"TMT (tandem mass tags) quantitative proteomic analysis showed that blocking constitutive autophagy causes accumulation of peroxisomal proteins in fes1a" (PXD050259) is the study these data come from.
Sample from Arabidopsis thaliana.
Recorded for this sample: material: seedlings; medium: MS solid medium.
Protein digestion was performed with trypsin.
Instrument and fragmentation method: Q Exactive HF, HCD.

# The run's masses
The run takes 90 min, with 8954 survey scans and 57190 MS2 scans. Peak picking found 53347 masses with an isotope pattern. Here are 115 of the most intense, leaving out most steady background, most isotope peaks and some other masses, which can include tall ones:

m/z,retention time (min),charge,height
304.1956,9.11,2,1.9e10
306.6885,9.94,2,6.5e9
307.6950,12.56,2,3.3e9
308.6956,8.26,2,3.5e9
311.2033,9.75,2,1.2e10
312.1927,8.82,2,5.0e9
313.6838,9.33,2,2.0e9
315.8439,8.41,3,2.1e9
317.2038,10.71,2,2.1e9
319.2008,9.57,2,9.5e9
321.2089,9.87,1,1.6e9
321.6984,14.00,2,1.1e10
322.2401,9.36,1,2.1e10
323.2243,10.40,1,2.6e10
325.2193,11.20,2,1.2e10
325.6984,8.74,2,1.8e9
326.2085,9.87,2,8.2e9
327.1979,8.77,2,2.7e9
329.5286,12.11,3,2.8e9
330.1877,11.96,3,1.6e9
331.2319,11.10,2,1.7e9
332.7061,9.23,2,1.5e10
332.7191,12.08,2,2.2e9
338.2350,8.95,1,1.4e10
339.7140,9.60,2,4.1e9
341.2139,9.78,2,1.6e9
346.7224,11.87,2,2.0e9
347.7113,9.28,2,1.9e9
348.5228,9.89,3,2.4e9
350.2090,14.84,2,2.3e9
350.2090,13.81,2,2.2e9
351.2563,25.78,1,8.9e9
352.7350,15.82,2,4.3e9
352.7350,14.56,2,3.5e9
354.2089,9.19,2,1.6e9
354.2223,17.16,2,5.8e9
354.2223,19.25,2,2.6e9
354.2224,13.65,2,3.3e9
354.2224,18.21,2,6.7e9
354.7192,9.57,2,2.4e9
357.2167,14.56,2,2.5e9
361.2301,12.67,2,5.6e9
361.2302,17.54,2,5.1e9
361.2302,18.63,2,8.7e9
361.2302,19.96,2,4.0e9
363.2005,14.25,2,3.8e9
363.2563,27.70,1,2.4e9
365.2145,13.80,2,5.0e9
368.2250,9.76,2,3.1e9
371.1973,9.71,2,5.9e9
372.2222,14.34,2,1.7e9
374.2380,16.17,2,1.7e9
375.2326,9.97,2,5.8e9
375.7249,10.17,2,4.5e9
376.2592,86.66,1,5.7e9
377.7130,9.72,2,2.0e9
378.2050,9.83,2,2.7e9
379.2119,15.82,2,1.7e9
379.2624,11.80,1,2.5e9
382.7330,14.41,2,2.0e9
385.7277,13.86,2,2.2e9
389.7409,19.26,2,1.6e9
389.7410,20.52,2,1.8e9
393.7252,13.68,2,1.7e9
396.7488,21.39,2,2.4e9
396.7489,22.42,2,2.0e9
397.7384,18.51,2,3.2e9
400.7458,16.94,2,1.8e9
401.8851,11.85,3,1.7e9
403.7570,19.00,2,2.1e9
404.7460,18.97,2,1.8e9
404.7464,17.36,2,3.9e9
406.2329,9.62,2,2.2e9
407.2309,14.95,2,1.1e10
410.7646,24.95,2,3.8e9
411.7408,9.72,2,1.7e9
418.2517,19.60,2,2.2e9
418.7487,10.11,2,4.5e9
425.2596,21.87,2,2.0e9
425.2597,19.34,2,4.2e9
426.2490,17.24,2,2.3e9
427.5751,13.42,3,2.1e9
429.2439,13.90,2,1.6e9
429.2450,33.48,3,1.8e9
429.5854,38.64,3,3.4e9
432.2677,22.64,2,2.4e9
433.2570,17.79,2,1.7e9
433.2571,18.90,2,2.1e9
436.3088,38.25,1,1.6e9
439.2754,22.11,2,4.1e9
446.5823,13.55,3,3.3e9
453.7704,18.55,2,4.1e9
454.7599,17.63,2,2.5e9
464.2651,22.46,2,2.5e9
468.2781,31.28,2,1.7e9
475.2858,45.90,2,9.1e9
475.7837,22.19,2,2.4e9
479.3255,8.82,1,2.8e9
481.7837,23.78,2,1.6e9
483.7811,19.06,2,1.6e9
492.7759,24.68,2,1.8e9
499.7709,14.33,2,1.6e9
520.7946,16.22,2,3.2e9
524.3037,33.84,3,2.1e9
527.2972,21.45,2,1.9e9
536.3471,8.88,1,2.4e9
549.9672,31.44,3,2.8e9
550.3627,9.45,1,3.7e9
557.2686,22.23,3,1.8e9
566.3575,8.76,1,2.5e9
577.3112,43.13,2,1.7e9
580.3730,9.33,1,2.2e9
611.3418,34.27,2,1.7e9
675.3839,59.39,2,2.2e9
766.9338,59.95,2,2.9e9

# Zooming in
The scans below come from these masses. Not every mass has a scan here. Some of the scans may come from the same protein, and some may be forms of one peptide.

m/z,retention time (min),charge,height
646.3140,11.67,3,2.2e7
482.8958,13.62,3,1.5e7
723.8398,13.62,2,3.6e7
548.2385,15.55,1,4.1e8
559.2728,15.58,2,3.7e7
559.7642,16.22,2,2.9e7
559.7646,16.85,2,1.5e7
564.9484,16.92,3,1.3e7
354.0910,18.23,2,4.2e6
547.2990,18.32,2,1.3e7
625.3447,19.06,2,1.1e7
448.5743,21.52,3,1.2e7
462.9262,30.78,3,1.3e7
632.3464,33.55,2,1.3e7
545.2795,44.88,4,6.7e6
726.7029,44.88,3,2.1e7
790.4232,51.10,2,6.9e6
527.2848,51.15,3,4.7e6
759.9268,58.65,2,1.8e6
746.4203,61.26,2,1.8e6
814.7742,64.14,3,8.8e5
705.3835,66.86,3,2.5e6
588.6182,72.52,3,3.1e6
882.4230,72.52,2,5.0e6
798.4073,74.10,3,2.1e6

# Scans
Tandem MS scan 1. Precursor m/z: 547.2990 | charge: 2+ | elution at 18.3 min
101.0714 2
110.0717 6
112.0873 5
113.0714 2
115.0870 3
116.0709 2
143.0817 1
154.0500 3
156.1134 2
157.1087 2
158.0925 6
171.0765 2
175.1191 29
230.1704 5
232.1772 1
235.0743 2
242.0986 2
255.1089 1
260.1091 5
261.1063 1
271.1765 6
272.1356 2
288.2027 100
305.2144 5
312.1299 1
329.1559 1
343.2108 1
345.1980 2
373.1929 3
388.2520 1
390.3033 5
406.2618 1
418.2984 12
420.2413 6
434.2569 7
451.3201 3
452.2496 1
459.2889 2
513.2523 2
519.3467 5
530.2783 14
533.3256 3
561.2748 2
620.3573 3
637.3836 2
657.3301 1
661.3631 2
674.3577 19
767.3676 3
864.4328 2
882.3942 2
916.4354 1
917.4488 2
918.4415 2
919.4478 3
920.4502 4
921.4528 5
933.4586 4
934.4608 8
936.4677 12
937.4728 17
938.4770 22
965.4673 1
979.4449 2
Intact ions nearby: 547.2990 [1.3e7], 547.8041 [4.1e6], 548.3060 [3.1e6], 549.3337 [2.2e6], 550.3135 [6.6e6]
Matches: {"[+304.2071]-DLSQGNR": "95%"}
From: Nuclear pore complex protein NUP155 (NUP155, F4HXV6)
What each peak is: Q immonium at 101.0714 | R-NH3 immonium at 112.0873 | y1-H2O+ at 157.1087 | y1-NH3+ at 158.0925 | y1+ at 175.1191 | y2-NH3+ at 272.1356 | cleaved tag at 305.2144 | y3-NH3+ at 329.1559 | b1+ at 420.2413 | b2+ at 533.3256 | y5+ at 561.2748 | b3+ at 620.3573 | y6-NH3+ at 657.3301 | y6+ at 674.3577

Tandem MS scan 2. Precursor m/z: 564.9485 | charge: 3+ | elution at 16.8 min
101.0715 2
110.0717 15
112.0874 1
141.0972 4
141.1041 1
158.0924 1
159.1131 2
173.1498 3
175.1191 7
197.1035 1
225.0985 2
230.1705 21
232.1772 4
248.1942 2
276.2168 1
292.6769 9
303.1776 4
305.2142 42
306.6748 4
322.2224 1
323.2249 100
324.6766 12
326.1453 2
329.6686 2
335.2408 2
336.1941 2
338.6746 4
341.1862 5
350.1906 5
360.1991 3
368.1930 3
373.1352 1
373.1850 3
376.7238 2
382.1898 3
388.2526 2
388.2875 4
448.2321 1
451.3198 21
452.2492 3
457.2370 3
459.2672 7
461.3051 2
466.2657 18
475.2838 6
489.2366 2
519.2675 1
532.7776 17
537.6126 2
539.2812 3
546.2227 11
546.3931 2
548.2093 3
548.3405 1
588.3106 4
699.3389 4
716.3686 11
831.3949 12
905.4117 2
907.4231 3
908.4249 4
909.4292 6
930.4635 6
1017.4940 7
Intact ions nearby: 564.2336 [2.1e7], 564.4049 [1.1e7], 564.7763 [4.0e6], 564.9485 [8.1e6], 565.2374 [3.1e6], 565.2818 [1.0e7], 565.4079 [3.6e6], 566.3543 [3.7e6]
Matches: {"[+304.2071]-M[+15.9949]SHSVDQEVGQR": "99%"}
From: 1,4-alpha-glucan-branching enzyme 2-1, chloroplastic/amyloplastic (SBE2.1, O23647)
What each peak is: Q immonium at 101.0715 | H immonium at 110.0717 | R-NH3 immonium at 112.0874 | y1-NH3+ at 158.0924 | y1+ at 175.1191 | y2+ at 303.1776 | cleaved tag at 305.2142 | b3-H2O++ at 329.6686 | b3++ at 338.6746 | y3+ at 360.1991 | int. DQE at 373.1352 | b4-H2O++ at 373.1850 | b4++ at 382.1898 | b1+ at 452.2492 | y4+ at 459.2672 | b2-CH4SO+ at 475.2838 | b6++ at 489.2366 | b2+ at 539.2812 | y5+ at 588.3106 | y6-NH3+ at 699.3389 | y6+ at 716.3686 | y7+ at 831.3949 | y8+ at 930.4635 | y9+ at 1017.4940

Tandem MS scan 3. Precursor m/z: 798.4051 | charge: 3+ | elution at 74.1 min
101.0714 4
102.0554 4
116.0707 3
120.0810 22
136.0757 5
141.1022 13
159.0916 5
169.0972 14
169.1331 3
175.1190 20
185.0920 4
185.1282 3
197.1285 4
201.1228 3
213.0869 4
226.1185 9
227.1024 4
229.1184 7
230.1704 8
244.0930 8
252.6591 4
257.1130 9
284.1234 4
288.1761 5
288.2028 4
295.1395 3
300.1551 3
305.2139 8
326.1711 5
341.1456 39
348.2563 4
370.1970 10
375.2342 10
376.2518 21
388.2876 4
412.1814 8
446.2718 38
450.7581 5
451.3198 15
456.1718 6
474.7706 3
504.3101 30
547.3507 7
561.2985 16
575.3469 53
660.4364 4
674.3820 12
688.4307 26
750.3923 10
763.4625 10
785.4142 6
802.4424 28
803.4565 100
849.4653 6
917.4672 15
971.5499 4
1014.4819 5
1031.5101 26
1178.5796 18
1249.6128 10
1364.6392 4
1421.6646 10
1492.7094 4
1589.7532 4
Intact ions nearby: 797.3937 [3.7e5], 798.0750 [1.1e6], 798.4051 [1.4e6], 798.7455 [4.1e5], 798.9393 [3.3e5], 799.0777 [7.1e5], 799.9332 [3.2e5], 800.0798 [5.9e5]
Matches: {"[+304.2071]-AQALDPAGDAFNDQLDASIR with an M+1 precursor": "99%"}
From: Nuclear pore complex protein NUP155 (NUP155, F4HXV6)
What each peak is: Q immonium at 101.0714 | F immonium at 120.0810 | int. PA-CO at 141.1022 | int. PA at 169.0972 | y1+ at 175.1190 | int. DP-CO at 185.0920 | int. AL at 185.1282 | int. SI at 201.1228 | int. DP at 213.0869 | int. PAG at 226.1185 | int. LD at 229.1184 | int. DQ at 244.0930 | int. DPA at 284.1234 | y2+ at 288.2028 | int. ALD at 300.1551 | cleaved tag at 305.2139 | int. LDP at 326.1711 | int. DPAG at 341.1456 | a1+ at 348.2563 | y3+ at 375.2342 | b1+ at 376.2518 | int. PAGDA at 412.1814 | y4+ at 446.2718 | b2+ at 504.3101 | a3+ at 547.3507 | y5+ at 561.2985 | b3+ at 575.3469 | a4+ at 660.4364 | y6+ at 674.3820 | b4+ at 688.4307 | y7-NH3+ at 785.4142 | y7+ at 802.4424 | b5+ at 803.4565 | y8+ at 917.4672 | b7+ at 971.5499 | y9-NH3+ at 1014.4819 | y9+ at 1031.5101 | y10+ at 1178.5796 | y11+ at 1249.6128 | y12+ at 1364.6392 | y13+ at 1421.6646 | y14+ at 1492.7094 | y15+ at 1589.7532

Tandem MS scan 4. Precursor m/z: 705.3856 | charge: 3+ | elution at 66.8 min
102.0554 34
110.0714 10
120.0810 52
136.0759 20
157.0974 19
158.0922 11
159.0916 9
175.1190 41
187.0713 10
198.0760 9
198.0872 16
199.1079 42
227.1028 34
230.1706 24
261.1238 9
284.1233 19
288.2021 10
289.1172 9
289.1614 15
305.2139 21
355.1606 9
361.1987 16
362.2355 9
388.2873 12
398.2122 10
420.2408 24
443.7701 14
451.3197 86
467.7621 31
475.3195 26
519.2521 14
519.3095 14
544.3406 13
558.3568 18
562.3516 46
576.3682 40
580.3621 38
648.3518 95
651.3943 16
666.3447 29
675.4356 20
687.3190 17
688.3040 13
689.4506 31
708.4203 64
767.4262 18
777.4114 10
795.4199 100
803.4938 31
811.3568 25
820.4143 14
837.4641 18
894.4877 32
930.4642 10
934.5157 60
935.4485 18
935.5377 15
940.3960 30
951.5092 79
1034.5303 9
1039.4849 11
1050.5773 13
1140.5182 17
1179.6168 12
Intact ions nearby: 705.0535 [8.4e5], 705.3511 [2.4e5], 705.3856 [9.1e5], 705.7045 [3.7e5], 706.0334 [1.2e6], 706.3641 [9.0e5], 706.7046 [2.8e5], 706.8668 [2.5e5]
Matches: {"[+304.2071]-DVEFVGVEPEGAEK[+304.2071] with an M+1 precursor": "99%"}
From: T6D22.8 (Q9LN08)
What each peak is: E immonium at 102.0554 | F immonium at 120.0810 | int. VG at 157.0974 | int. EG at 187.0713 | int. EP-CO at 199.1079 | int. EP at 227.1028 | int. PEG at 284.1233 | cleaved tag at 305.2139 | int. PEGA at 355.1606 | b1+ at 420.2408 | y1+ at 451.3197 | y6++ at 467.7621 | b2+ at 519.3095 | y2-H2O+ at 562.3516 | y2+ at 580.3621 | b3+ at 648.3518 | y3+ at 651.3943 | y4+ at 708.4203 | a4+ at 767.4262 | b4-H2O+ at 777.4114 | b4+ at 795.4199 | y5+ at 837.4641 | b5+ at 894.4877 | y6+ at 934.5157 | b6+ at 951.5092 | b7+ at 1050.5773 | b8+ at 1179.6168

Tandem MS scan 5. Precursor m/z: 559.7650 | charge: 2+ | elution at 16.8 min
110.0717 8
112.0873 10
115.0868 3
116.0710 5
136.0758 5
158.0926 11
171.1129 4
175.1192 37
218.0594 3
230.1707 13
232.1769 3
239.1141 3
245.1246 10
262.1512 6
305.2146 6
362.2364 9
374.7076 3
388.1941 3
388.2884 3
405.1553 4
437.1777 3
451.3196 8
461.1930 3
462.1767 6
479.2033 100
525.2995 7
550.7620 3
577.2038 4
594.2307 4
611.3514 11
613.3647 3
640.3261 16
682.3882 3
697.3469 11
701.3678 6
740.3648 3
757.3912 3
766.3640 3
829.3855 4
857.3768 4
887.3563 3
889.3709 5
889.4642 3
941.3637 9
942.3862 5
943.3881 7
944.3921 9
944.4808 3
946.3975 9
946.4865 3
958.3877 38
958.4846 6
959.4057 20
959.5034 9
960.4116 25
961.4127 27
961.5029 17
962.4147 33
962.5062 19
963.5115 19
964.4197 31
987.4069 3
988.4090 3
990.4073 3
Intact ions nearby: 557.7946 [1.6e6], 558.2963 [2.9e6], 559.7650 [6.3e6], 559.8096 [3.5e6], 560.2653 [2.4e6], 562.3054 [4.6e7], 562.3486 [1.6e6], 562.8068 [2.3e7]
Matches: {"[+304.2071]-GYN[+0.9840]GC[+57.0215]SR": "99%"}
From: Glycine-rich protein 3 (GRP3, Q9SL15)
What each peak is: R-NH3 immonium at 112.0873 | Y immonium at 136.0758 | y1-NH3+ at 158.0926 | y1+ at 175.1192 | y2-NH3+ at 245.1246 | y2+ at 262.1512 | cleaved tag at 305.2146 | b1+ at 362.2364 | y3-NH3+ at 405.1553 | y4-H2O+ at 461.1930 | y4-NH3+ at 462.1767 | y4+ at 479.2033 | b2+ at 525.2995 | prec-H2O++ at 550.7620 | y5-NH3+ at 577.2038 | y5+ at 594.2307 | b3+ at 640.3261 | b4+ at 697.3469 | a5+ at 829.3855 | b5+ at 857.3768

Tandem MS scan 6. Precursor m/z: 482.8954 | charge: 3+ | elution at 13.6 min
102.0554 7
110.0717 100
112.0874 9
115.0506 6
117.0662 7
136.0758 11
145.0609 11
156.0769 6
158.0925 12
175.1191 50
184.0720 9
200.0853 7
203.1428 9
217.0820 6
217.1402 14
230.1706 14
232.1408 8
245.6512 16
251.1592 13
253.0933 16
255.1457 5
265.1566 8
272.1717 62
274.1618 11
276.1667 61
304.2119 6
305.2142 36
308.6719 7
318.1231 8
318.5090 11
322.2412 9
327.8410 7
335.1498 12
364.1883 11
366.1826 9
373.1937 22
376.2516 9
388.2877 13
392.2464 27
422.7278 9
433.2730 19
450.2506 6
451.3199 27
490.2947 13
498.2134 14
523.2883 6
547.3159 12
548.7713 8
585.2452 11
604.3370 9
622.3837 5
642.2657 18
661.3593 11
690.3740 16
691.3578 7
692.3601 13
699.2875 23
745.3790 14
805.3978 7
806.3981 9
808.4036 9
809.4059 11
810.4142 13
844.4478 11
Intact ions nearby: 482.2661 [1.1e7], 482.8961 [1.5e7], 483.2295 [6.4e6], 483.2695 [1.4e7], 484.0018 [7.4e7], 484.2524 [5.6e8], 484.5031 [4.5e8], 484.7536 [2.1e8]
Matches: {"[+304.2071]-QGGGGSGGSYC[+57.0215]R": "99%"}
From: Glycine-rich protein 3 (GRP3, Q9SL15)
What each peak is: R-NH3 immonium at 112.0874 | Y immonium at 136.0758 | y1-NH3+ at 158.0925 | y1+ at 175.1191 | cleaved tag at 305.2142 | y2-NH3+ at 318.1231 | y2+ at 335.1498 | b1+ at 433.2730 | b2+ at 490.2947 | y3+ at 498.2134 | b3+ at 547.3159 | y4+ at 585.2452 | b4+ at 604.3370 | y5+ at 642.2657 | b5+ at 661.3593 | y6+ at 699.2875

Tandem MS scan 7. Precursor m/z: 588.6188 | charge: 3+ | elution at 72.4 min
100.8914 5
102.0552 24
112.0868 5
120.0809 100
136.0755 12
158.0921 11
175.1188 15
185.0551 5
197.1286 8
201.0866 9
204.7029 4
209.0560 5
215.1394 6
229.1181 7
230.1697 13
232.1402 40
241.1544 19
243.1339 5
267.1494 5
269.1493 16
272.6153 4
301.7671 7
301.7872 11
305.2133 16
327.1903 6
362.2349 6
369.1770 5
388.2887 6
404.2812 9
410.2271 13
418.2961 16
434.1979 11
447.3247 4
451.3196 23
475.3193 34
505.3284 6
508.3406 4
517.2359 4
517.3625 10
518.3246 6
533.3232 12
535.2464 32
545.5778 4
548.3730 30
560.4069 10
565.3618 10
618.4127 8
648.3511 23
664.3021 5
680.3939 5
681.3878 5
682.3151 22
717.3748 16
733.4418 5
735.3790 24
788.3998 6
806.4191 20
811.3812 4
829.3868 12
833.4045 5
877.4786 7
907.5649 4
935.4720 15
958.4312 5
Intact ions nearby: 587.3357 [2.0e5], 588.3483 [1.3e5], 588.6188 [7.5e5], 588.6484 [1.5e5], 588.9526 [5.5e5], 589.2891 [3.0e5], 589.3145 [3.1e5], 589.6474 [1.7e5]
Matches: {"[+304.2071]-LDDSAEFFTSDGR": "99%"}
From: 1,4-alpha-glucan-branching enzyme 2-1, chloroplastic/amyloplastic (SBE2.1, O23647)
What each peak is: E immonium at 102.0552 | R-NH3 immonium at 112.0868 | F immonium at 120.0809 | y1-NH3+ at 158.0921 | y1+ at 175.1188 | int. AE at 201.0866 | y2+ at 232.1402 | cleaved tag at 305.2133 | b1+ at 418.2961 | y4+ at 434.1979 | a2+ at 505.3284 | y5-H2O+ at 517.2359 | b2+ at 533.3232 | y5+ at 535.2464 | b3+ at 648.3511 | y6-H2O+ at 664.3021 | y6+ at 682.3151 | b4-H2O+ at 717.3748 | b4+ at 735.3790 | b5-H2O+ at 788.3998 | b5+ at 806.4191 | y7-H2O+ at 811.3812 | y7+ at 829.3868 | b6+ at 935.4720 | y8+ at 958.4312

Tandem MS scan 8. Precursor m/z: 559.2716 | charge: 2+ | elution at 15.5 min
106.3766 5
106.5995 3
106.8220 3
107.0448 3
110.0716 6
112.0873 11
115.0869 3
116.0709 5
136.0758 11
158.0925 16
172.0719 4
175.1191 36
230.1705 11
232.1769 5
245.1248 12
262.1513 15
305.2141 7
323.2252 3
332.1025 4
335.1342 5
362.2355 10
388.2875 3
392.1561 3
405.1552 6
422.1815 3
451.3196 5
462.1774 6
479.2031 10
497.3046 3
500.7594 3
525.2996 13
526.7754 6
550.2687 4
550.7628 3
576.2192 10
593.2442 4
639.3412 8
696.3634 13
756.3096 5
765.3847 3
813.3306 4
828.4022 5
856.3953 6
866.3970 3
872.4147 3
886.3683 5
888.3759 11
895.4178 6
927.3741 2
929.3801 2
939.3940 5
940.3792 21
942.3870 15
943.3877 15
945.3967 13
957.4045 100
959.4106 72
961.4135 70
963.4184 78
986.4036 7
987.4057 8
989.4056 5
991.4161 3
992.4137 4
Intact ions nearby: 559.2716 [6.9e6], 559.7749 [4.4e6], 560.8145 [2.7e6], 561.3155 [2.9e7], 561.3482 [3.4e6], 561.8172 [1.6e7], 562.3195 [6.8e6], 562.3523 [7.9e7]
Against scan 5, this peptide measures about 0.99 Da lighter. Shared peaks include that scan's b1+, b2+, y1+, y2+ and y4+. Shifted by that mass: scan 5's b3+ to 639.3412, b4+ to 696.3634, b5+ to 856.3953, y5+ to 593.2442.
Matches: {"[+304.2071]-GYNGC[+57.0215]SR": "99%"}
From: Glycine-rich protein 3 (GRP3, Q9SL15)
What each peak is: R-NH3 immonium at 112.0873 | Y immonium at 136.0758 | y1-NH3+ at 158.0925 | y1+ at 175.1191 | y2-NH3+ at 245.1248 | y2+ at 262.1513 | cleaved tag at 305.2141 | int. NGC[+57.0215] at 332.1025 | int. YNG at 335.1342 | b1+ at 362.2355 | y3-NH3+ at 405.1552 | y3+ at 422.1815 | y4-NH3+ at 462.1774 | y4+ at 479.2031 | a2+ at 497.3046 | b2+ at 525.2996 | prec-H2O++ at 550.2687 | prec-NH3++ at 550.7628 | y5-NH3+ at 576.2192 | y5+ at 593.2442 | b3+ at 639.3412 | b4+ at 696.3634 | y6+ at 756.3096 | a5+ at 828.4022 | b5+ at 856.3953

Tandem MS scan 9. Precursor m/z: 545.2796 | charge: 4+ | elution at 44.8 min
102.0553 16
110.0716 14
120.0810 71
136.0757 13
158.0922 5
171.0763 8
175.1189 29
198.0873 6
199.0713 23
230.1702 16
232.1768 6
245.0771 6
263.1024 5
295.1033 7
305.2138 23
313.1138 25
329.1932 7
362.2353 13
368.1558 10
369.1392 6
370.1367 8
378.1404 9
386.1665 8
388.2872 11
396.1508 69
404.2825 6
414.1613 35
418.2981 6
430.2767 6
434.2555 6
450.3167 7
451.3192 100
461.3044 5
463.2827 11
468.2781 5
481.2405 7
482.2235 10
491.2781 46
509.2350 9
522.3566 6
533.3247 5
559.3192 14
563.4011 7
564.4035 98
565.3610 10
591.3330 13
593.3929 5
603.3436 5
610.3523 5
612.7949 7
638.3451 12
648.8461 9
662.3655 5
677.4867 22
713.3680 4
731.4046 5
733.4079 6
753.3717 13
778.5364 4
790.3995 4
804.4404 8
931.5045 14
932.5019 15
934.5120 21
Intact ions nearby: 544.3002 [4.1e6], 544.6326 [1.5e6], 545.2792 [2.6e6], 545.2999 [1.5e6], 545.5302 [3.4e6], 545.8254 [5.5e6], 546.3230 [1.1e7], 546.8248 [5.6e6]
Matches: {"[+304.2071]-GEFDEDARYPENK[+304.2071]": "99%"}
From: Vacuolar protein sorting-associated protein 29 (VPS29, Q9STT2)
What each peak is: E immonium at 102.0553 | F immonium at 120.0810 | Y immonium at 136.0757 | cleaved tag at 305.2138 | b1+ at 362.2353 | y1+ at 451.3192 | a2+ at 463.2827 | b2+ at 491.2781 | y2+ at 565.3610 | y7++ at 591.3330 | a3+ at 610.3523 | b8++ at 612.7949 | b3+ at 638.3451 | y8++ at 648.8461 | y9++ at 713.3680 | b4+ at 753.3717

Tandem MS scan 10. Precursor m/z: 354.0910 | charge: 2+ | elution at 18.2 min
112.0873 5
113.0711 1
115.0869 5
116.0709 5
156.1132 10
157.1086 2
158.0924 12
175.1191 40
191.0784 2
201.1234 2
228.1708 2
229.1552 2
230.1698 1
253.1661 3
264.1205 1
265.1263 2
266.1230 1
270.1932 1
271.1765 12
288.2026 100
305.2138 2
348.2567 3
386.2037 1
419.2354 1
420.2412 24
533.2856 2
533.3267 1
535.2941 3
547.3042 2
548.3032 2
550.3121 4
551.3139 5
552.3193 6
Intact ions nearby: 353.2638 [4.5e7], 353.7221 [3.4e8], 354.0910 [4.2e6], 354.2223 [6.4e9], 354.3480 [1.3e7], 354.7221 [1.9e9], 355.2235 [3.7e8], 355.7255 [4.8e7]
Matches: none found

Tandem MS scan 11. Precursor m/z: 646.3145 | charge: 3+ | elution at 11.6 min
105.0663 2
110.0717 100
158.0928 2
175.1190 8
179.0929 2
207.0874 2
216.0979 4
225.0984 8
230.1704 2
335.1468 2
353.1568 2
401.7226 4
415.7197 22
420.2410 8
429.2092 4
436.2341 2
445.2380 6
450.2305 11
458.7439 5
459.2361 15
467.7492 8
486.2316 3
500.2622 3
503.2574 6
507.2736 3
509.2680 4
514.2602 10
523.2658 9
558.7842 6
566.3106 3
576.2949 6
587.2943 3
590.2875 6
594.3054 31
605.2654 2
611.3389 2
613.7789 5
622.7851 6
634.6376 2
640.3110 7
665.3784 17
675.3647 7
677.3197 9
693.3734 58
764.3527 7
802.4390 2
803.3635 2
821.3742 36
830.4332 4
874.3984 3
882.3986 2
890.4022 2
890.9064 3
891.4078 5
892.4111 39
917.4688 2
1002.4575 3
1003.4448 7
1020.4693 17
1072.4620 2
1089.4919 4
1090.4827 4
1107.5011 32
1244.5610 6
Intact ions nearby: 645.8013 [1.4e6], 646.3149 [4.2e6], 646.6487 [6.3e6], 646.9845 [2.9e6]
Matches: {"[+304.2071]-DSSVHSQAGSSSGPSSR": "99%"}
From: Nuclear pore complex protein NUP155 (NUP155, F4HXV6)
What each peak is: H immonium at 110.0717 | y1-NH3+ at 158.0928 | y1+ at 175.1190 | int. HS-H2O at 207.0874 | int. SQ at 216.0979 | int. HS at 225.0984 | int. HSQ-H2O at 335.1468 | int. HSQ at 353.1568 | b5++ at 415.7197 | b1+ at 420.2410 | y4-NH3+ at 429.2092 | b6-H2O++ at 450.2305 | b6++ at 459.2361 | y5-NH3+ at 486.2316 | y5+ at 503.2574 | b2+ at 507.2736 | b7-H2O++ at 514.2602 | b7++ at 523.2658 | b8++ at 558.7842 | a3+ at 566.3106 | b3-H2O+ at 576.2949 | b9++ at 587.2943 | y6+ at 590.2875 | b3+ at 594.3054 | y13-H2O++ at 613.7789 | y13++ at 622.7851 | prec-H2O+++ at 640.3110 | a4+ at 665.3784 | b4-H2O+ at 675.3647 | y7+ at 677.3197 | b4+ at 693.3734 | y8+ at 764.3527 | a5+ at 802.4390 | y9-H2O+ at 803.3635 | y9+ at 821.3742 | b5+ at 830.4332 | y10-H2O+ at 874.3984 | y10+ at 892.4111 | b6+ at 917.4688 | y11-H2O+ at 1002.4575 | y11-NH3+ at 1003.4448 | y11+ at 1020.4693 | y12-H2O+ at 1089.4919 | y12-NH3+ at 1090.4827 | y12+ at 1107.5011 | y13+ at 1244.5610

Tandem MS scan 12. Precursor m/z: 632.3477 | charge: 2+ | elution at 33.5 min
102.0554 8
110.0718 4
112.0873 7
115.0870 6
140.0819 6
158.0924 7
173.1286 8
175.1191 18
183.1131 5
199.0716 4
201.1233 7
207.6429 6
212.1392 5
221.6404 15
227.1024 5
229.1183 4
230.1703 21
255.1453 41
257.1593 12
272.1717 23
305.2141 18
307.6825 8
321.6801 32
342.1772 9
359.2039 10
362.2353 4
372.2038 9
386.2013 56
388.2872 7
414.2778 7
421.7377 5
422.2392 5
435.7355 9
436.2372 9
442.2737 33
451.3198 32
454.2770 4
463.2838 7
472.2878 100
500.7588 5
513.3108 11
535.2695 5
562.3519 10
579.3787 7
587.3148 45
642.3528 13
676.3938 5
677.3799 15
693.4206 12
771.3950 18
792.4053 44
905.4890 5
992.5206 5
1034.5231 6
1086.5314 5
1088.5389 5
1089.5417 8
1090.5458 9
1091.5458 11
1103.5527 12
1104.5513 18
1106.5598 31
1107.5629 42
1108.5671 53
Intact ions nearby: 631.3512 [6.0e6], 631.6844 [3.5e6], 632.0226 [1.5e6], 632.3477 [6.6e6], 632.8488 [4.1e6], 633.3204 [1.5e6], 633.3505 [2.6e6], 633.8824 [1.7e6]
Matches: {"[+304.2071]-GTVDDISPR": "99%"}
From: Nuclear pore complex protein NUP155 (NUP155, F4HXV6)
What each peak is: R-NH3 immonium at 112.0873 | y1-NH3+ at 158.0924 | y1+ at 175.1191 | y2-NH3+ at 255.1453 | y2+ at 272.1717 | cleaved tag at 305.2141 | y3-NH3+ at 342.1772 | y3+ at 359.2039 | b1+ at 362.2353 | y4-H2O+ at 454.2770 | b2+ at 463.2838 | y4+ at 472.2878 | b3+ at 562.3519 | y5+ at 587.3148 | b4+ at 677.3799 | b5+ at 792.4053 | b6+ at 905.4890 | b7+ at 992.5206
Probable co-eluting peptide: [+304.2071]-HAEEVESINQK[+304.2071] (3+, m/z 631.35): y1+ at 451.3198 | b2+ at 513.3108 | y2+ at 579.3787 | b3+ at 642.3528 | y3+ at 693.4206 | b4+ at 771.3950 | b7+ at 1086.5314

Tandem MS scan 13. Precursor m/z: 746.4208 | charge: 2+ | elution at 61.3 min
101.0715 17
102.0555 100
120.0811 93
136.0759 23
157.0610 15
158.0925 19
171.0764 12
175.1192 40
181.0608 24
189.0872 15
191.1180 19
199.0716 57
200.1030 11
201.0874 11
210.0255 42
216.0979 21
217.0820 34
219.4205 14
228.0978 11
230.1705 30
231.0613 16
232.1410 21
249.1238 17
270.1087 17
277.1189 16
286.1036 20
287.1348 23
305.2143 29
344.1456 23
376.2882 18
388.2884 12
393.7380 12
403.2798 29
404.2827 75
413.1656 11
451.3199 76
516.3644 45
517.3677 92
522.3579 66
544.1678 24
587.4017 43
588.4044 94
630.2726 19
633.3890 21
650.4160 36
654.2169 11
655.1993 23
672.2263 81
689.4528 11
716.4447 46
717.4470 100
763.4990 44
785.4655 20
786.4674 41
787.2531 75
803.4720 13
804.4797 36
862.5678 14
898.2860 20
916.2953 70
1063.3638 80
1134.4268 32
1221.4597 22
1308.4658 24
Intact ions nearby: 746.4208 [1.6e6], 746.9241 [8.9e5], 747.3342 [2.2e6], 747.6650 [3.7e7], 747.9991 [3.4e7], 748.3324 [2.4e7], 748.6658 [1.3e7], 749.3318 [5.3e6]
Matches: {"DDLSQAVLQAK[+304.2071]": "90%"}
From: Nuclear pore complex protein NUP155 (NUP155, F4HXV6)
What each peak is: Q immonium at 101.0715 | b2+ at 231.0613 | cleaved tag at 305.2143 | b3+ at 344.1456 | b4-H2O+ at 413.1656 | y1+ at 451.3199 | y2+ at 522.3579 | b6+ at 630.2726 | y3-NH3+ at 633.3890 | y3+ at 650.4160 | y4+ at 763.4990 | y5+ at 862.5678

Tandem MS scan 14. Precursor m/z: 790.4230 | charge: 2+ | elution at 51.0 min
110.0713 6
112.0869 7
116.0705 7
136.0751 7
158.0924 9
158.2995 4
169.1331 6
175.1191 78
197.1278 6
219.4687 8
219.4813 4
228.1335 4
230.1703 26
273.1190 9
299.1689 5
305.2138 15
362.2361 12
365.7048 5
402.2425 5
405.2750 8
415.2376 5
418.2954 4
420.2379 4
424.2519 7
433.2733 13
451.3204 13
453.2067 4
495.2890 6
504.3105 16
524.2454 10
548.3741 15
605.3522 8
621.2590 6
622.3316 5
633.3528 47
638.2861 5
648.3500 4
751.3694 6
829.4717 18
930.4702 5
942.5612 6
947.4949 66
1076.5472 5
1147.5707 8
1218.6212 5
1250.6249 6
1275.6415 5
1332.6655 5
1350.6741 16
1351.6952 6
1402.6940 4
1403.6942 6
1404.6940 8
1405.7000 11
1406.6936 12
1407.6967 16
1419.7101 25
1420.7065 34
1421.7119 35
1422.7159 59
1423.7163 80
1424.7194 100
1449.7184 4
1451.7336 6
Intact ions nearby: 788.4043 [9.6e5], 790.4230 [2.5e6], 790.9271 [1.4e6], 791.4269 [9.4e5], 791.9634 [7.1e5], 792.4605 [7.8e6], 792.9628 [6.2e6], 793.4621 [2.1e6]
Matches: {"[+304.2071]-GAAEPVLNAYDR": "99%"}
From: Nuclear pore complex protein NUP155 (NUP155, F4HXV6)
What each peak is: R-NH3 immonium at 112.0869 | Y immonium at 136.0751 | y1-NH3+ at 158.0924 | y1+ at 175.1191 | y2-NH3+ at 273.1190 | int. LNA at 299.1689 | cleaved tag at 305.2138 | b1+ at 362.2361 | a2+ at 405.2750 | b2+ at 433.2733 | y3+ at 453.2067 | int. PVLNA at 495.2890 | b3+ at 504.3105 | y4+ at 524.2454 | y5-NH3+ at 621.2590 | b4+ at 633.3528 | y5+ at 638.2861 | y6+ at 751.3694 | b6+ at 829.4717 | y8-NH3+ at 930.4702 | b7+ at 942.5612 | y8+ at 947.4949 | y9+ at 1076.5472 | y10+ at 1147.5707 | y11+ at 1218.6212

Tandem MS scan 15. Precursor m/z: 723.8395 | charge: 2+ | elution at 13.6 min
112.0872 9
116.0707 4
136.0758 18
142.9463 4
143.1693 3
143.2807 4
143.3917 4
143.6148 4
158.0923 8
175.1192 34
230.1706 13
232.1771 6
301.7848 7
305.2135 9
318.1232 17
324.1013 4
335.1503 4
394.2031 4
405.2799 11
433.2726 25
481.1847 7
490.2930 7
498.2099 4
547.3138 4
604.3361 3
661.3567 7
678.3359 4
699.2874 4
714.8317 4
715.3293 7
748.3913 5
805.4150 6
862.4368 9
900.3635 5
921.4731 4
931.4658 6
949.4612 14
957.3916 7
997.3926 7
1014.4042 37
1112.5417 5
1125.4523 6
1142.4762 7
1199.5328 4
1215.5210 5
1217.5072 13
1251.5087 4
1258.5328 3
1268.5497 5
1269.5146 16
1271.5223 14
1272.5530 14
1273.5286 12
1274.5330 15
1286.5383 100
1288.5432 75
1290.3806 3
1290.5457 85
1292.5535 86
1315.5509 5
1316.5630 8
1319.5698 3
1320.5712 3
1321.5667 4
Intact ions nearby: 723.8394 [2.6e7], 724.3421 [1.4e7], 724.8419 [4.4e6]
The same neutral mass as scan 6, at another charge and at about the same time. The peaks in common include that scan's b2+, b3+, b4+, b5+, y1+, y2+, y3+ and y6+.
Matches: {"[+304.2071]-QGGGGSGGSYC[+57.0215]R": "99%"}
From: Glycine-rich protein 3 (GRP3, Q9SL15)
What each peak is: R-NH3 immonium at 112.0872 | Y immonium at 136.0758 | y1-NH3+ at 158.0923 | y1+ at 175.1192 | cleaved tag at 305.2135 | y2-NH3+ at 318.1232 | y2+ at 335.1503 | a1+ at 405.2799 | b1+ at 433.2726 | y3-NH3+ at 481.1847 | b2+ at 490.2930 | y3+ at 498.2099 | b3+ at 547.3138 | b4+ at 604.3361 | b5+ at 661.3567 | y6+ at 699.2874 | prec-H2O++ at 714.8317 | prec-NH3++ at 715.3293 | b6+ at 748.3913 | b7+ at 805.4150 | b8+ at 862.4368 | y9+ at 900.3635 | a9+ at 921.4731 | b9-H2O+ at 931.4658 | b9+ at 949.4612 | y10+ at 957.3916 | y11-NH3+ at 997.3926 | y11+ at 1014.4042 | b10+ at 1112.5417 | b11+ at 1272.5530

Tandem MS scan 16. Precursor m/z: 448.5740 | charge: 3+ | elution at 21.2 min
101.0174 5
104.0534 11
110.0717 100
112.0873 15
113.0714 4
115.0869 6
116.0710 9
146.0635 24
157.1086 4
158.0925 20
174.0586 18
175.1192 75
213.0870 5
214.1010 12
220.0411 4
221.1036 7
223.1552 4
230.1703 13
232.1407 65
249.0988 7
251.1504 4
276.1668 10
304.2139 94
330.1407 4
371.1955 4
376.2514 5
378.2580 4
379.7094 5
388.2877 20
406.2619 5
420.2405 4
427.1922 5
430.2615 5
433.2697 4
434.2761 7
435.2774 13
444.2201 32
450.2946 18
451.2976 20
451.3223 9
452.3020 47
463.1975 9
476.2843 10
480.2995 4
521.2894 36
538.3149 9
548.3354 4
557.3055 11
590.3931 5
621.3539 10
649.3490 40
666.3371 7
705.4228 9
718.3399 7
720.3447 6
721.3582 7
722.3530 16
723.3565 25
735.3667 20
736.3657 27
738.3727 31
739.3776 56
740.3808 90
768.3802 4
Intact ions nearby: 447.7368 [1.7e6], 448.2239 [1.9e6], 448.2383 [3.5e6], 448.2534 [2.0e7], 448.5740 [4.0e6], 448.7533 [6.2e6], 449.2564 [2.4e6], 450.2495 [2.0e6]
Matches: {"[+304.2071]-TDQHLPDGR with an M+1 precursor": "99%"}
From: 1,4-alpha-glucan-branching enzyme 2-1, chloroplastic/amyloplastic (SBE2.1, O23647)
What each peak is: H immonium at 110.0717 | R-NH3 immonium at 112.0873 | y1-H2O+ at 157.1086 | y1-NH3+ at 158.0925 | y1+ at 175.1192 | y4-NH3++ at 214.1010 | y2+ at 232.1407 | y3-NH3+ at 330.1407 | b1+ at 406.2619 | y4-NH3+ at 427.1922 | y4+ at 444.2201 | b2+ at 521.2894 | y5+ at 557.3055 | a3+ at 621.3539 | b3+ at 649.3490

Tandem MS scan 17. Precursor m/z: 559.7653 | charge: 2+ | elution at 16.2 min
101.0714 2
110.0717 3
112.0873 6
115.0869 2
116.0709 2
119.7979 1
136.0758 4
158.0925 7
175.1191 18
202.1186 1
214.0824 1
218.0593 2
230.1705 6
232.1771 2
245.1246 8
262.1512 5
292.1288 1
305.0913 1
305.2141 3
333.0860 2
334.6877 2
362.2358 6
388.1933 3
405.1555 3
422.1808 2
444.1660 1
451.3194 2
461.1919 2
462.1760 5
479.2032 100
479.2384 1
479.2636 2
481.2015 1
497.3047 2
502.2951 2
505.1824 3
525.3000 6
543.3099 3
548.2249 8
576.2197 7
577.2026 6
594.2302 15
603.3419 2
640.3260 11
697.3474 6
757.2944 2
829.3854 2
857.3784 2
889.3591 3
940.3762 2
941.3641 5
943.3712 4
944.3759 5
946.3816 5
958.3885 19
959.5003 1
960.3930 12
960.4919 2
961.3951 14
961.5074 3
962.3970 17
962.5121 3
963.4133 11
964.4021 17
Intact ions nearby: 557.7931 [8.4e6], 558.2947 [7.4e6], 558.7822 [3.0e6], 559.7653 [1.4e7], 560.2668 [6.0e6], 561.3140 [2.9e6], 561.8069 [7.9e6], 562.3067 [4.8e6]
Same precursor as scan 5. Shared peaks include that scan's b2+, b3+, b4+, b5+, y1+, y2+, y4+ and y5+.
Matches: {"[+304.2071]-GYN[+0.9840]GC[+57.0215]SR": "99%"}
From: Glycine-rich protein 3 (GRP3, Q9SL15)
What each peak is: R-NH3 immonium at 112.0873 | Y immonium at 136.0758 | y1-NH3+ at 158.0925 | y1+ at 175.1191 | int. GC[+57.0215] at 218.0593 | y2-NH3+ at 245.1246 | y2+ at 262.1512 | int. GC[+57.0215]S at 305.0913 | cleaved tag at 305.2141 | int. N[+0.9840]GC[+57.0215] at 333.0860 | b1+ at 362.2358 | y3-NH3+ at 405.1555 | y3+ at 422.1808 | y4-H2O+ at 461.1919 | y4-NH3+ at 462.1760 | y4+ at 479.2032 | a2+ at 497.3047 | b2+ at 525.3000 | y5-H2O+ at 576.2197 | y5-NH3+ at 577.2026 | y5+ at 594.2302 | b3+ at 640.3260 | b4+ at 697.3474 | y6+ at 757.2944 | a5+ at 829.3854 | b5+ at 857.3784

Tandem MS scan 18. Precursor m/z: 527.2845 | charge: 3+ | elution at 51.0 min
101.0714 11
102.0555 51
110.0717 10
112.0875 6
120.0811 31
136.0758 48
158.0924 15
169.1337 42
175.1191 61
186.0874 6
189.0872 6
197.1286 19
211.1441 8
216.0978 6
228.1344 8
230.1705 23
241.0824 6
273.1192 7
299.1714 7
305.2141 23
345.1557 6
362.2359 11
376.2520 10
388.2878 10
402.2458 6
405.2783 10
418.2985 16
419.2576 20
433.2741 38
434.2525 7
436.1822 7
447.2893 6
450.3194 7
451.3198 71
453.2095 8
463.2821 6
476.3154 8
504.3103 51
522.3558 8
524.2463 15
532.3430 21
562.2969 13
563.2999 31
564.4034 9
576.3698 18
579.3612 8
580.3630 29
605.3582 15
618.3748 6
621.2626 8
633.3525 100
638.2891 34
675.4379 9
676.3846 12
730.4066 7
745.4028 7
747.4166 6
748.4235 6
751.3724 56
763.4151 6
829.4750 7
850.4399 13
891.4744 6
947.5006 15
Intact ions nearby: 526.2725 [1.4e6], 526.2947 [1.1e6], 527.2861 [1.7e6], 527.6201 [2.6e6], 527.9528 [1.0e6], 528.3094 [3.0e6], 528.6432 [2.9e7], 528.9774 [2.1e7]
The same neutral mass as scan 14, in a different charge state and at about the same time. Shared peaks include that scan's b4+, b6+, y1+, y3+, y4+, y5+, y6+ and y8+.
Matches: {"[+304.2071]-GAAEPVLNAYDR": "99%"}
From: Nuclear pore complex protein NUP155 (NUP155, F4HXV6)
What each peak is: E immonium at 102.0555 | R-NH3 immonium at 112.0875 | Y immonium at 136.0758 | y1-NH3+ at 158.0924 | int. PV-CO at 169.1337 | y1+ at 175.1191 | int. NA at 186.0874 | int. PV at 197.1286 | int. LN at 228.1344 | y2-NH3+ at 273.1192 | int. LNA at 299.1714 | cleaved tag at 305.2141 | b1+ at 362.2359 | a2+ at 405.2783 | b2+ at 433.2741 | y3-NH3+ at 436.1822 | y3+ at 453.2095 | a3+ at 476.3154 | b3+ at 504.3103 | y4+ at 524.2463 | a4+ at 605.3582 | y5-NH3+ at 621.2626 | b4+ at 633.3525 | y5+ at 638.2891 | b5+ at 730.4066 | y6+ at 751.3724 | b6+ at 829.4750 | y7+ at 850.4399 | y8+ at 947.5006

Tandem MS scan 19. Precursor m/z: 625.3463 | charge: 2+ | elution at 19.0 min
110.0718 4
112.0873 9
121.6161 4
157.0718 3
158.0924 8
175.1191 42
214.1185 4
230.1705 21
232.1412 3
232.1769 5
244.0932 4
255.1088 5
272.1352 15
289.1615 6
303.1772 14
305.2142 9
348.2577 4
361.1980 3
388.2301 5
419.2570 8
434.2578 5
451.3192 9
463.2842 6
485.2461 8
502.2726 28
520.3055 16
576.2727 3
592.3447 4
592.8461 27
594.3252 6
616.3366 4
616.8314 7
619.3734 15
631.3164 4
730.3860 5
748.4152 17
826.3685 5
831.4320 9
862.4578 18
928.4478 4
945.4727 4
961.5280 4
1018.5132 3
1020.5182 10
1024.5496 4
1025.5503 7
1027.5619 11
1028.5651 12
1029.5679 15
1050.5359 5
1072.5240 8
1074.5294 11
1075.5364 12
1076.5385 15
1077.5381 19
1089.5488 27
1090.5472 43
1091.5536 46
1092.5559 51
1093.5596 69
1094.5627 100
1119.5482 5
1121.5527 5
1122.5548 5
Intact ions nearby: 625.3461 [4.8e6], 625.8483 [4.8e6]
Matches: {"[+304.2071]-NTVENVNR": "99%"}
From: T6D22.8 (Q9LN08)
What each peak is: R-NH3 immonium at 112.0873 | y1-NH3+ at 158.0924 | y1+ at 175.1191 | y2-NH3+ at 272.1352 | y2+ at 289.1615 | cleaved tag at 305.2142 | y3+ at 388.2301 | b1+ at 419.2570 | y4-NH3+ at 485.2461 | y4+ at 502.2726 | b2+ at 520.3055 | prec-H2O++ at 616.3366 | prec-NH3++ at 616.8314 | b3+ at 619.3734 | y5+ at 631.3164 | y6+ at 730.3860 | b4+ at 748.4152 | y7+ at 831.4320 | b5+ at 862.4578 | b6+ at 961.5280

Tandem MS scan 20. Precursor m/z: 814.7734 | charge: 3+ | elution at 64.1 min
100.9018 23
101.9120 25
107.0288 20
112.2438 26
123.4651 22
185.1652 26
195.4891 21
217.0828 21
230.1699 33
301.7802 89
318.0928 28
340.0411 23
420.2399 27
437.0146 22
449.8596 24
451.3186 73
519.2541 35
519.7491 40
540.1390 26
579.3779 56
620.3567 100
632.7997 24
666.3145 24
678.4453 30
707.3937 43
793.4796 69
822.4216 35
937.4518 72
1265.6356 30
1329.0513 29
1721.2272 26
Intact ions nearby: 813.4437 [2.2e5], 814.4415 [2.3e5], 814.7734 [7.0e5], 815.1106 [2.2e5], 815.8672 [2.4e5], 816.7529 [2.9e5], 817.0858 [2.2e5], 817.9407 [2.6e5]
Matches: {"[+304.2071]-DTVSDDTQVLGNVDVQK[+304.2071] with an M+1 precursor": "98%"}
From: 1,4-alpha-glucan-branching enzyme 2-1, chloroplastic/amyloplastic (SBE2.1, O23647)
What each peak is: int. DT at 217.0828 | int. SDD at 318.0928 | b1+ at 420.2399 | y1+ at 451.3186 | y2+ at 579.3779 | b3+ at 620.3567 | y3+ at 678.4453 | b4+ at 707.3937 | y4+ at 793.4796 | b5+ at 822.4216 | b6+ at 937.4518 | b9+ at 1265.6356

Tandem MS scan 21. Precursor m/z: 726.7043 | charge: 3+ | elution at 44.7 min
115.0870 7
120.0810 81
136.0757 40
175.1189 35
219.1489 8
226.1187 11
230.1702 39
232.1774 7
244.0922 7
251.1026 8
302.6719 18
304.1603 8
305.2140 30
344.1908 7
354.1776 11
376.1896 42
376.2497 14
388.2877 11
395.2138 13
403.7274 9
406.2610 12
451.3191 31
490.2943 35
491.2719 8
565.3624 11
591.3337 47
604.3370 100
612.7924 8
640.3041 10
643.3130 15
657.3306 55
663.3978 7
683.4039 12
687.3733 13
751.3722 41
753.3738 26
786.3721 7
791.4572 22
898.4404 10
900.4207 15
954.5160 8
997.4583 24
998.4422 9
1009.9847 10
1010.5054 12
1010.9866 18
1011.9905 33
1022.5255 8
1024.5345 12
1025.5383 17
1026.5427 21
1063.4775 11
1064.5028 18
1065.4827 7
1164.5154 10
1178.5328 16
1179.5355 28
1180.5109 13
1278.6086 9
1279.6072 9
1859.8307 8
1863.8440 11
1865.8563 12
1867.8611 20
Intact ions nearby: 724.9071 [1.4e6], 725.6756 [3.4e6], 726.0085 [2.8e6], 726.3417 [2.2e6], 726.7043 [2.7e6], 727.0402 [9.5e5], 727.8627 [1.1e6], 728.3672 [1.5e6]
Same neutral mass as scan 9, in a different charge state and at about the same time. Recurring here: scan 9's b2+, b4+, b8++, y1+, y2+ and y7++.
Matches: {"[+304.2071]-GEFDEDARYPENK[+304.2071]": "99%"}
From: Vacuolar protein sorting-associated protein 29 (VPS29, Q9STT2)
What each peak is: F immonium at 120.0810 | Y immonium at 136.0757 | cleaved tag at 305.2140 | y1+ at 451.3191 | b2+ at 491.2719 | y2+ at 565.3624 | y7++ at 591.3337 | b8++ at 612.7924 | b4+ at 753.3738 | y4+ at 791.4572 | y12-NH3++ at 900.4207 | y5+ at 954.5160

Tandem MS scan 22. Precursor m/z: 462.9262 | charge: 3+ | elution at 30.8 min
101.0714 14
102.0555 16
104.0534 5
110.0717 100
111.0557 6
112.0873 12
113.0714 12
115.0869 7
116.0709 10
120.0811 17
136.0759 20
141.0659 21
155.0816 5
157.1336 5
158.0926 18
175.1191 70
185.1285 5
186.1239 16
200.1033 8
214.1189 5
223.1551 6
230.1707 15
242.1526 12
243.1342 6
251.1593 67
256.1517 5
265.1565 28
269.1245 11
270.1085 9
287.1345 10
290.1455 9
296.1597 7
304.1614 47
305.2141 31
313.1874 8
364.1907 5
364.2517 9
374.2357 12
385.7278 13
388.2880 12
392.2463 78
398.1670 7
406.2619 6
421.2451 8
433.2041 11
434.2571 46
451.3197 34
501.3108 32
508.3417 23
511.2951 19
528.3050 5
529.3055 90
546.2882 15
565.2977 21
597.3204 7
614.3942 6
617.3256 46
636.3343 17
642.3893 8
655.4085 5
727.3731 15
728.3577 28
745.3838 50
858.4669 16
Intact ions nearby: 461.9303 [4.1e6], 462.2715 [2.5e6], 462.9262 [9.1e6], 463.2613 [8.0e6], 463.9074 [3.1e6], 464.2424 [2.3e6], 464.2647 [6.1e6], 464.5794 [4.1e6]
Matches: {"[+304.2071]-SHIQALEER": "99%"}
From: Hexosyltransferase GAUT11 (GAUT11, Q949Q1)
What each peak is: Q immonium at 101.0714 | E immonium at 102.0555 | H immonium at 110.0717 | R-NH3 immonium at 112.0873 | int. AL-CO at 157.1336 | y1-NH3+ at 158.0926 | y1+ at 175.1191 | int. AL at 185.1285 | int. QA at 200.1033 | int. LE at 243.1342 | b2-H2O++ at 256.1517 | b2++ at 265.1565 | y2-NH3+ at 287.1345 | y2+ at 304.1614 | cleaved tag at 305.2141 | int. IQA at 313.1874 | y6-H2O++ at 364.1907 | a1+ at 364.2517 | b4++ at 385.7278 | b1+ at 392.2463 | b5++ at 421.2451 | y3+ at 433.2041 | a2+ at 501.3108 | b2-H2O+ at 511.2951 | b2+ at 529.3055 | y4+ at 546.2882 | a3+ at 614.3942 | y5+ at 617.3256 | b3+ at 642.3893 | y6-H2O+ at 727.3731 | y6-NH3+ at 728.3577 | y6+ at 745.3838 | y7+ at 858.4669

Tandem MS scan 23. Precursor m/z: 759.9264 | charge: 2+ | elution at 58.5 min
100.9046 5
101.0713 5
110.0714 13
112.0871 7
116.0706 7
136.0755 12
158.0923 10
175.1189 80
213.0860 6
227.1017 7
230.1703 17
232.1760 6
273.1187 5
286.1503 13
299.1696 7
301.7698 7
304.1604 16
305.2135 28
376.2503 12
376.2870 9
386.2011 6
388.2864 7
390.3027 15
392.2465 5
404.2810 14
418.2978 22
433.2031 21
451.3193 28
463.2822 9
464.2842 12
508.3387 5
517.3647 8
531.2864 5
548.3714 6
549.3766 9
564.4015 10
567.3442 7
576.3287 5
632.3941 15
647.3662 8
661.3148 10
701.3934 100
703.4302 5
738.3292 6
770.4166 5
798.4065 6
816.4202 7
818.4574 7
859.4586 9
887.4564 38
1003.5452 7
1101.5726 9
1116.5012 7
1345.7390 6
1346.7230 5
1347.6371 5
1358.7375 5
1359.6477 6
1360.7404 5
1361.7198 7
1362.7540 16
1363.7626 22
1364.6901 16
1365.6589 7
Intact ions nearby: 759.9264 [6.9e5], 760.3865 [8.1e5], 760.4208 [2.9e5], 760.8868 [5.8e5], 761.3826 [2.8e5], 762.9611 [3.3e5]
Matches: {"[+304.2071]-IVDAN[+0.9840]GQILDR": "99%"}
From: Monolignol oxidoreductase AtBBE-like 15 (MEE23, O64743)
What each peak is: Q immonium at 101.0713 | R-NH3 immonium at 112.0871 | y1-NH3+ at 158.0923 | y1+ at 175.1189 | y2-NH3+ at 273.1187 | int. GQI at 299.1696 | cleaved tag at 305.2135 | y3-NH3+ at 386.2011 | a1+ at 390.3027 | b1+ at 418.2978 | b2+ at 517.3647 | b3+ at 632.3941 | y6+ at 701.3934 | b4+ at 703.4302 | y7-H2O+ at 798.4065 | y7+ at 816.4202 | b5+ at 818.4574 | y8+ at 887.4564 | b7+ at 1003.5452

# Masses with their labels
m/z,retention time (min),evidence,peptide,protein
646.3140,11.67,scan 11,[+304.2071]-DSSVHSQAGSSSGPSSR,NUP155
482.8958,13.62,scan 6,[+304.2071]-QGGGGSGGSYC[+57.0215]R,GRP3
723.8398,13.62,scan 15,[+304.2071]-QGGGGSGGSYC[+57.0215]R,GRP3
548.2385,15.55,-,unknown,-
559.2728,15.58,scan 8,[+304.2071]-GYNGC[+57.0215]SR,GRP3
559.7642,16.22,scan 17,[+304.2071]-GYN[+0.9840]GC[+57.0215]SR,GRP3
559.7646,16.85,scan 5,[+304.2071]-GYN[+0.9840]GC[+57.0215]SR,GRP3
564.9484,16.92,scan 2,[+304.2071]-M[+15.9949]SHSVDQEVGQR,SBE2.1
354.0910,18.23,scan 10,unknown,-
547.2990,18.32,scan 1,[+304.2071]-DLSQGNR,NUP155
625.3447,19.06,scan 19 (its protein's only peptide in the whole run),[+304.2071]-NTVENVNR,T6D22.8 (Q9LN08) (rests on one peptide)
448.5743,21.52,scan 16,[+304.2071]-TDQHLPDGR with an M+1 precursor,SBE2.1
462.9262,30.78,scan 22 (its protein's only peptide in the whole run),[+304.2071]-SHIQALEER,GAUT11 (rests on one peptide)
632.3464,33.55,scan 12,[+304.2071]-GTVDDISPR,NUP155
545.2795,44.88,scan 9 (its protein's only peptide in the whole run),[+304.2071]-GEFDEDARYPENK[+304.2071],VPS29 (rests on one peptide)
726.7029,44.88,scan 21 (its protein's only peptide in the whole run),[+304.2071]-GEFDEDARYPENK[+304.2071],VPS29 (rests on one peptide)
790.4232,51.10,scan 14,[+304.2071]-GAAEPVLNAYDR,NUP155
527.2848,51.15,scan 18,[+304.2071]-GAAEPVLNAYDR,NUP155
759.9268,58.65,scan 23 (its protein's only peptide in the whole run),[+304.2071]-IVDAN[+0.9840]GQILDR,MEE23 (rests on one peptide)
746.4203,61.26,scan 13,DDLSQAVLQAK[+304.2071],NUP155
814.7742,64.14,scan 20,[+304.2071]-DTVSDDTQVLGNVDVQK[+304.2071] with an M+1 precursor,SBE2.1
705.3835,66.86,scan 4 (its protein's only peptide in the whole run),[+304.2071]-DVEFVGVEPEGAEK[+304.2071] with an M+1 precursor,T6D22.8 (Q9LN08) (rests on one peptide)
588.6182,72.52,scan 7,[+304.2071]-LDDSAEFFTSDGR,SBE2.1
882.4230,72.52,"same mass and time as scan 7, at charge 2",[+304.2071]-LDDSAEFFTSDGR,SBE2.1
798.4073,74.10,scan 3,[+304.2071]-AQALDPAGDAFNDQLDASIR with an M+1 precursor,NUP155

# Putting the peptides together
- Scans 1, 3, 11, 12, 13, 14 and 18: 6 peptides of Nuclear pore complex protein NUP155 (NUP155, F4HXV6). These scans cover residues 303-309, 442-458, 863-871, 950-969, 1130-1140 and 1344-1355 of its 1464 residues.
- Scans 2, 7, 16 and 20: 4 peptides of 1,4-alpha-glucan-branching enzyme 2-1, chloroplastic/amyloplastic (SBE2.1, O23647). These scans cover residues 91-107, 138-149, 682-690 and 802-814 of its 858 residues.
- Scans 4 and 19: 2 peptides of T6D22.8 (Q9LN08). These scans cover residues 673-680 and 922-935 of its 990 residues.
- Scans 5, 6, 8, 15 and 17: 2 peptides of Glycine-rich protein 3 (GRP3, Q9SL15). These scans cover residues 106-117 and 124-130 of its 145 residues.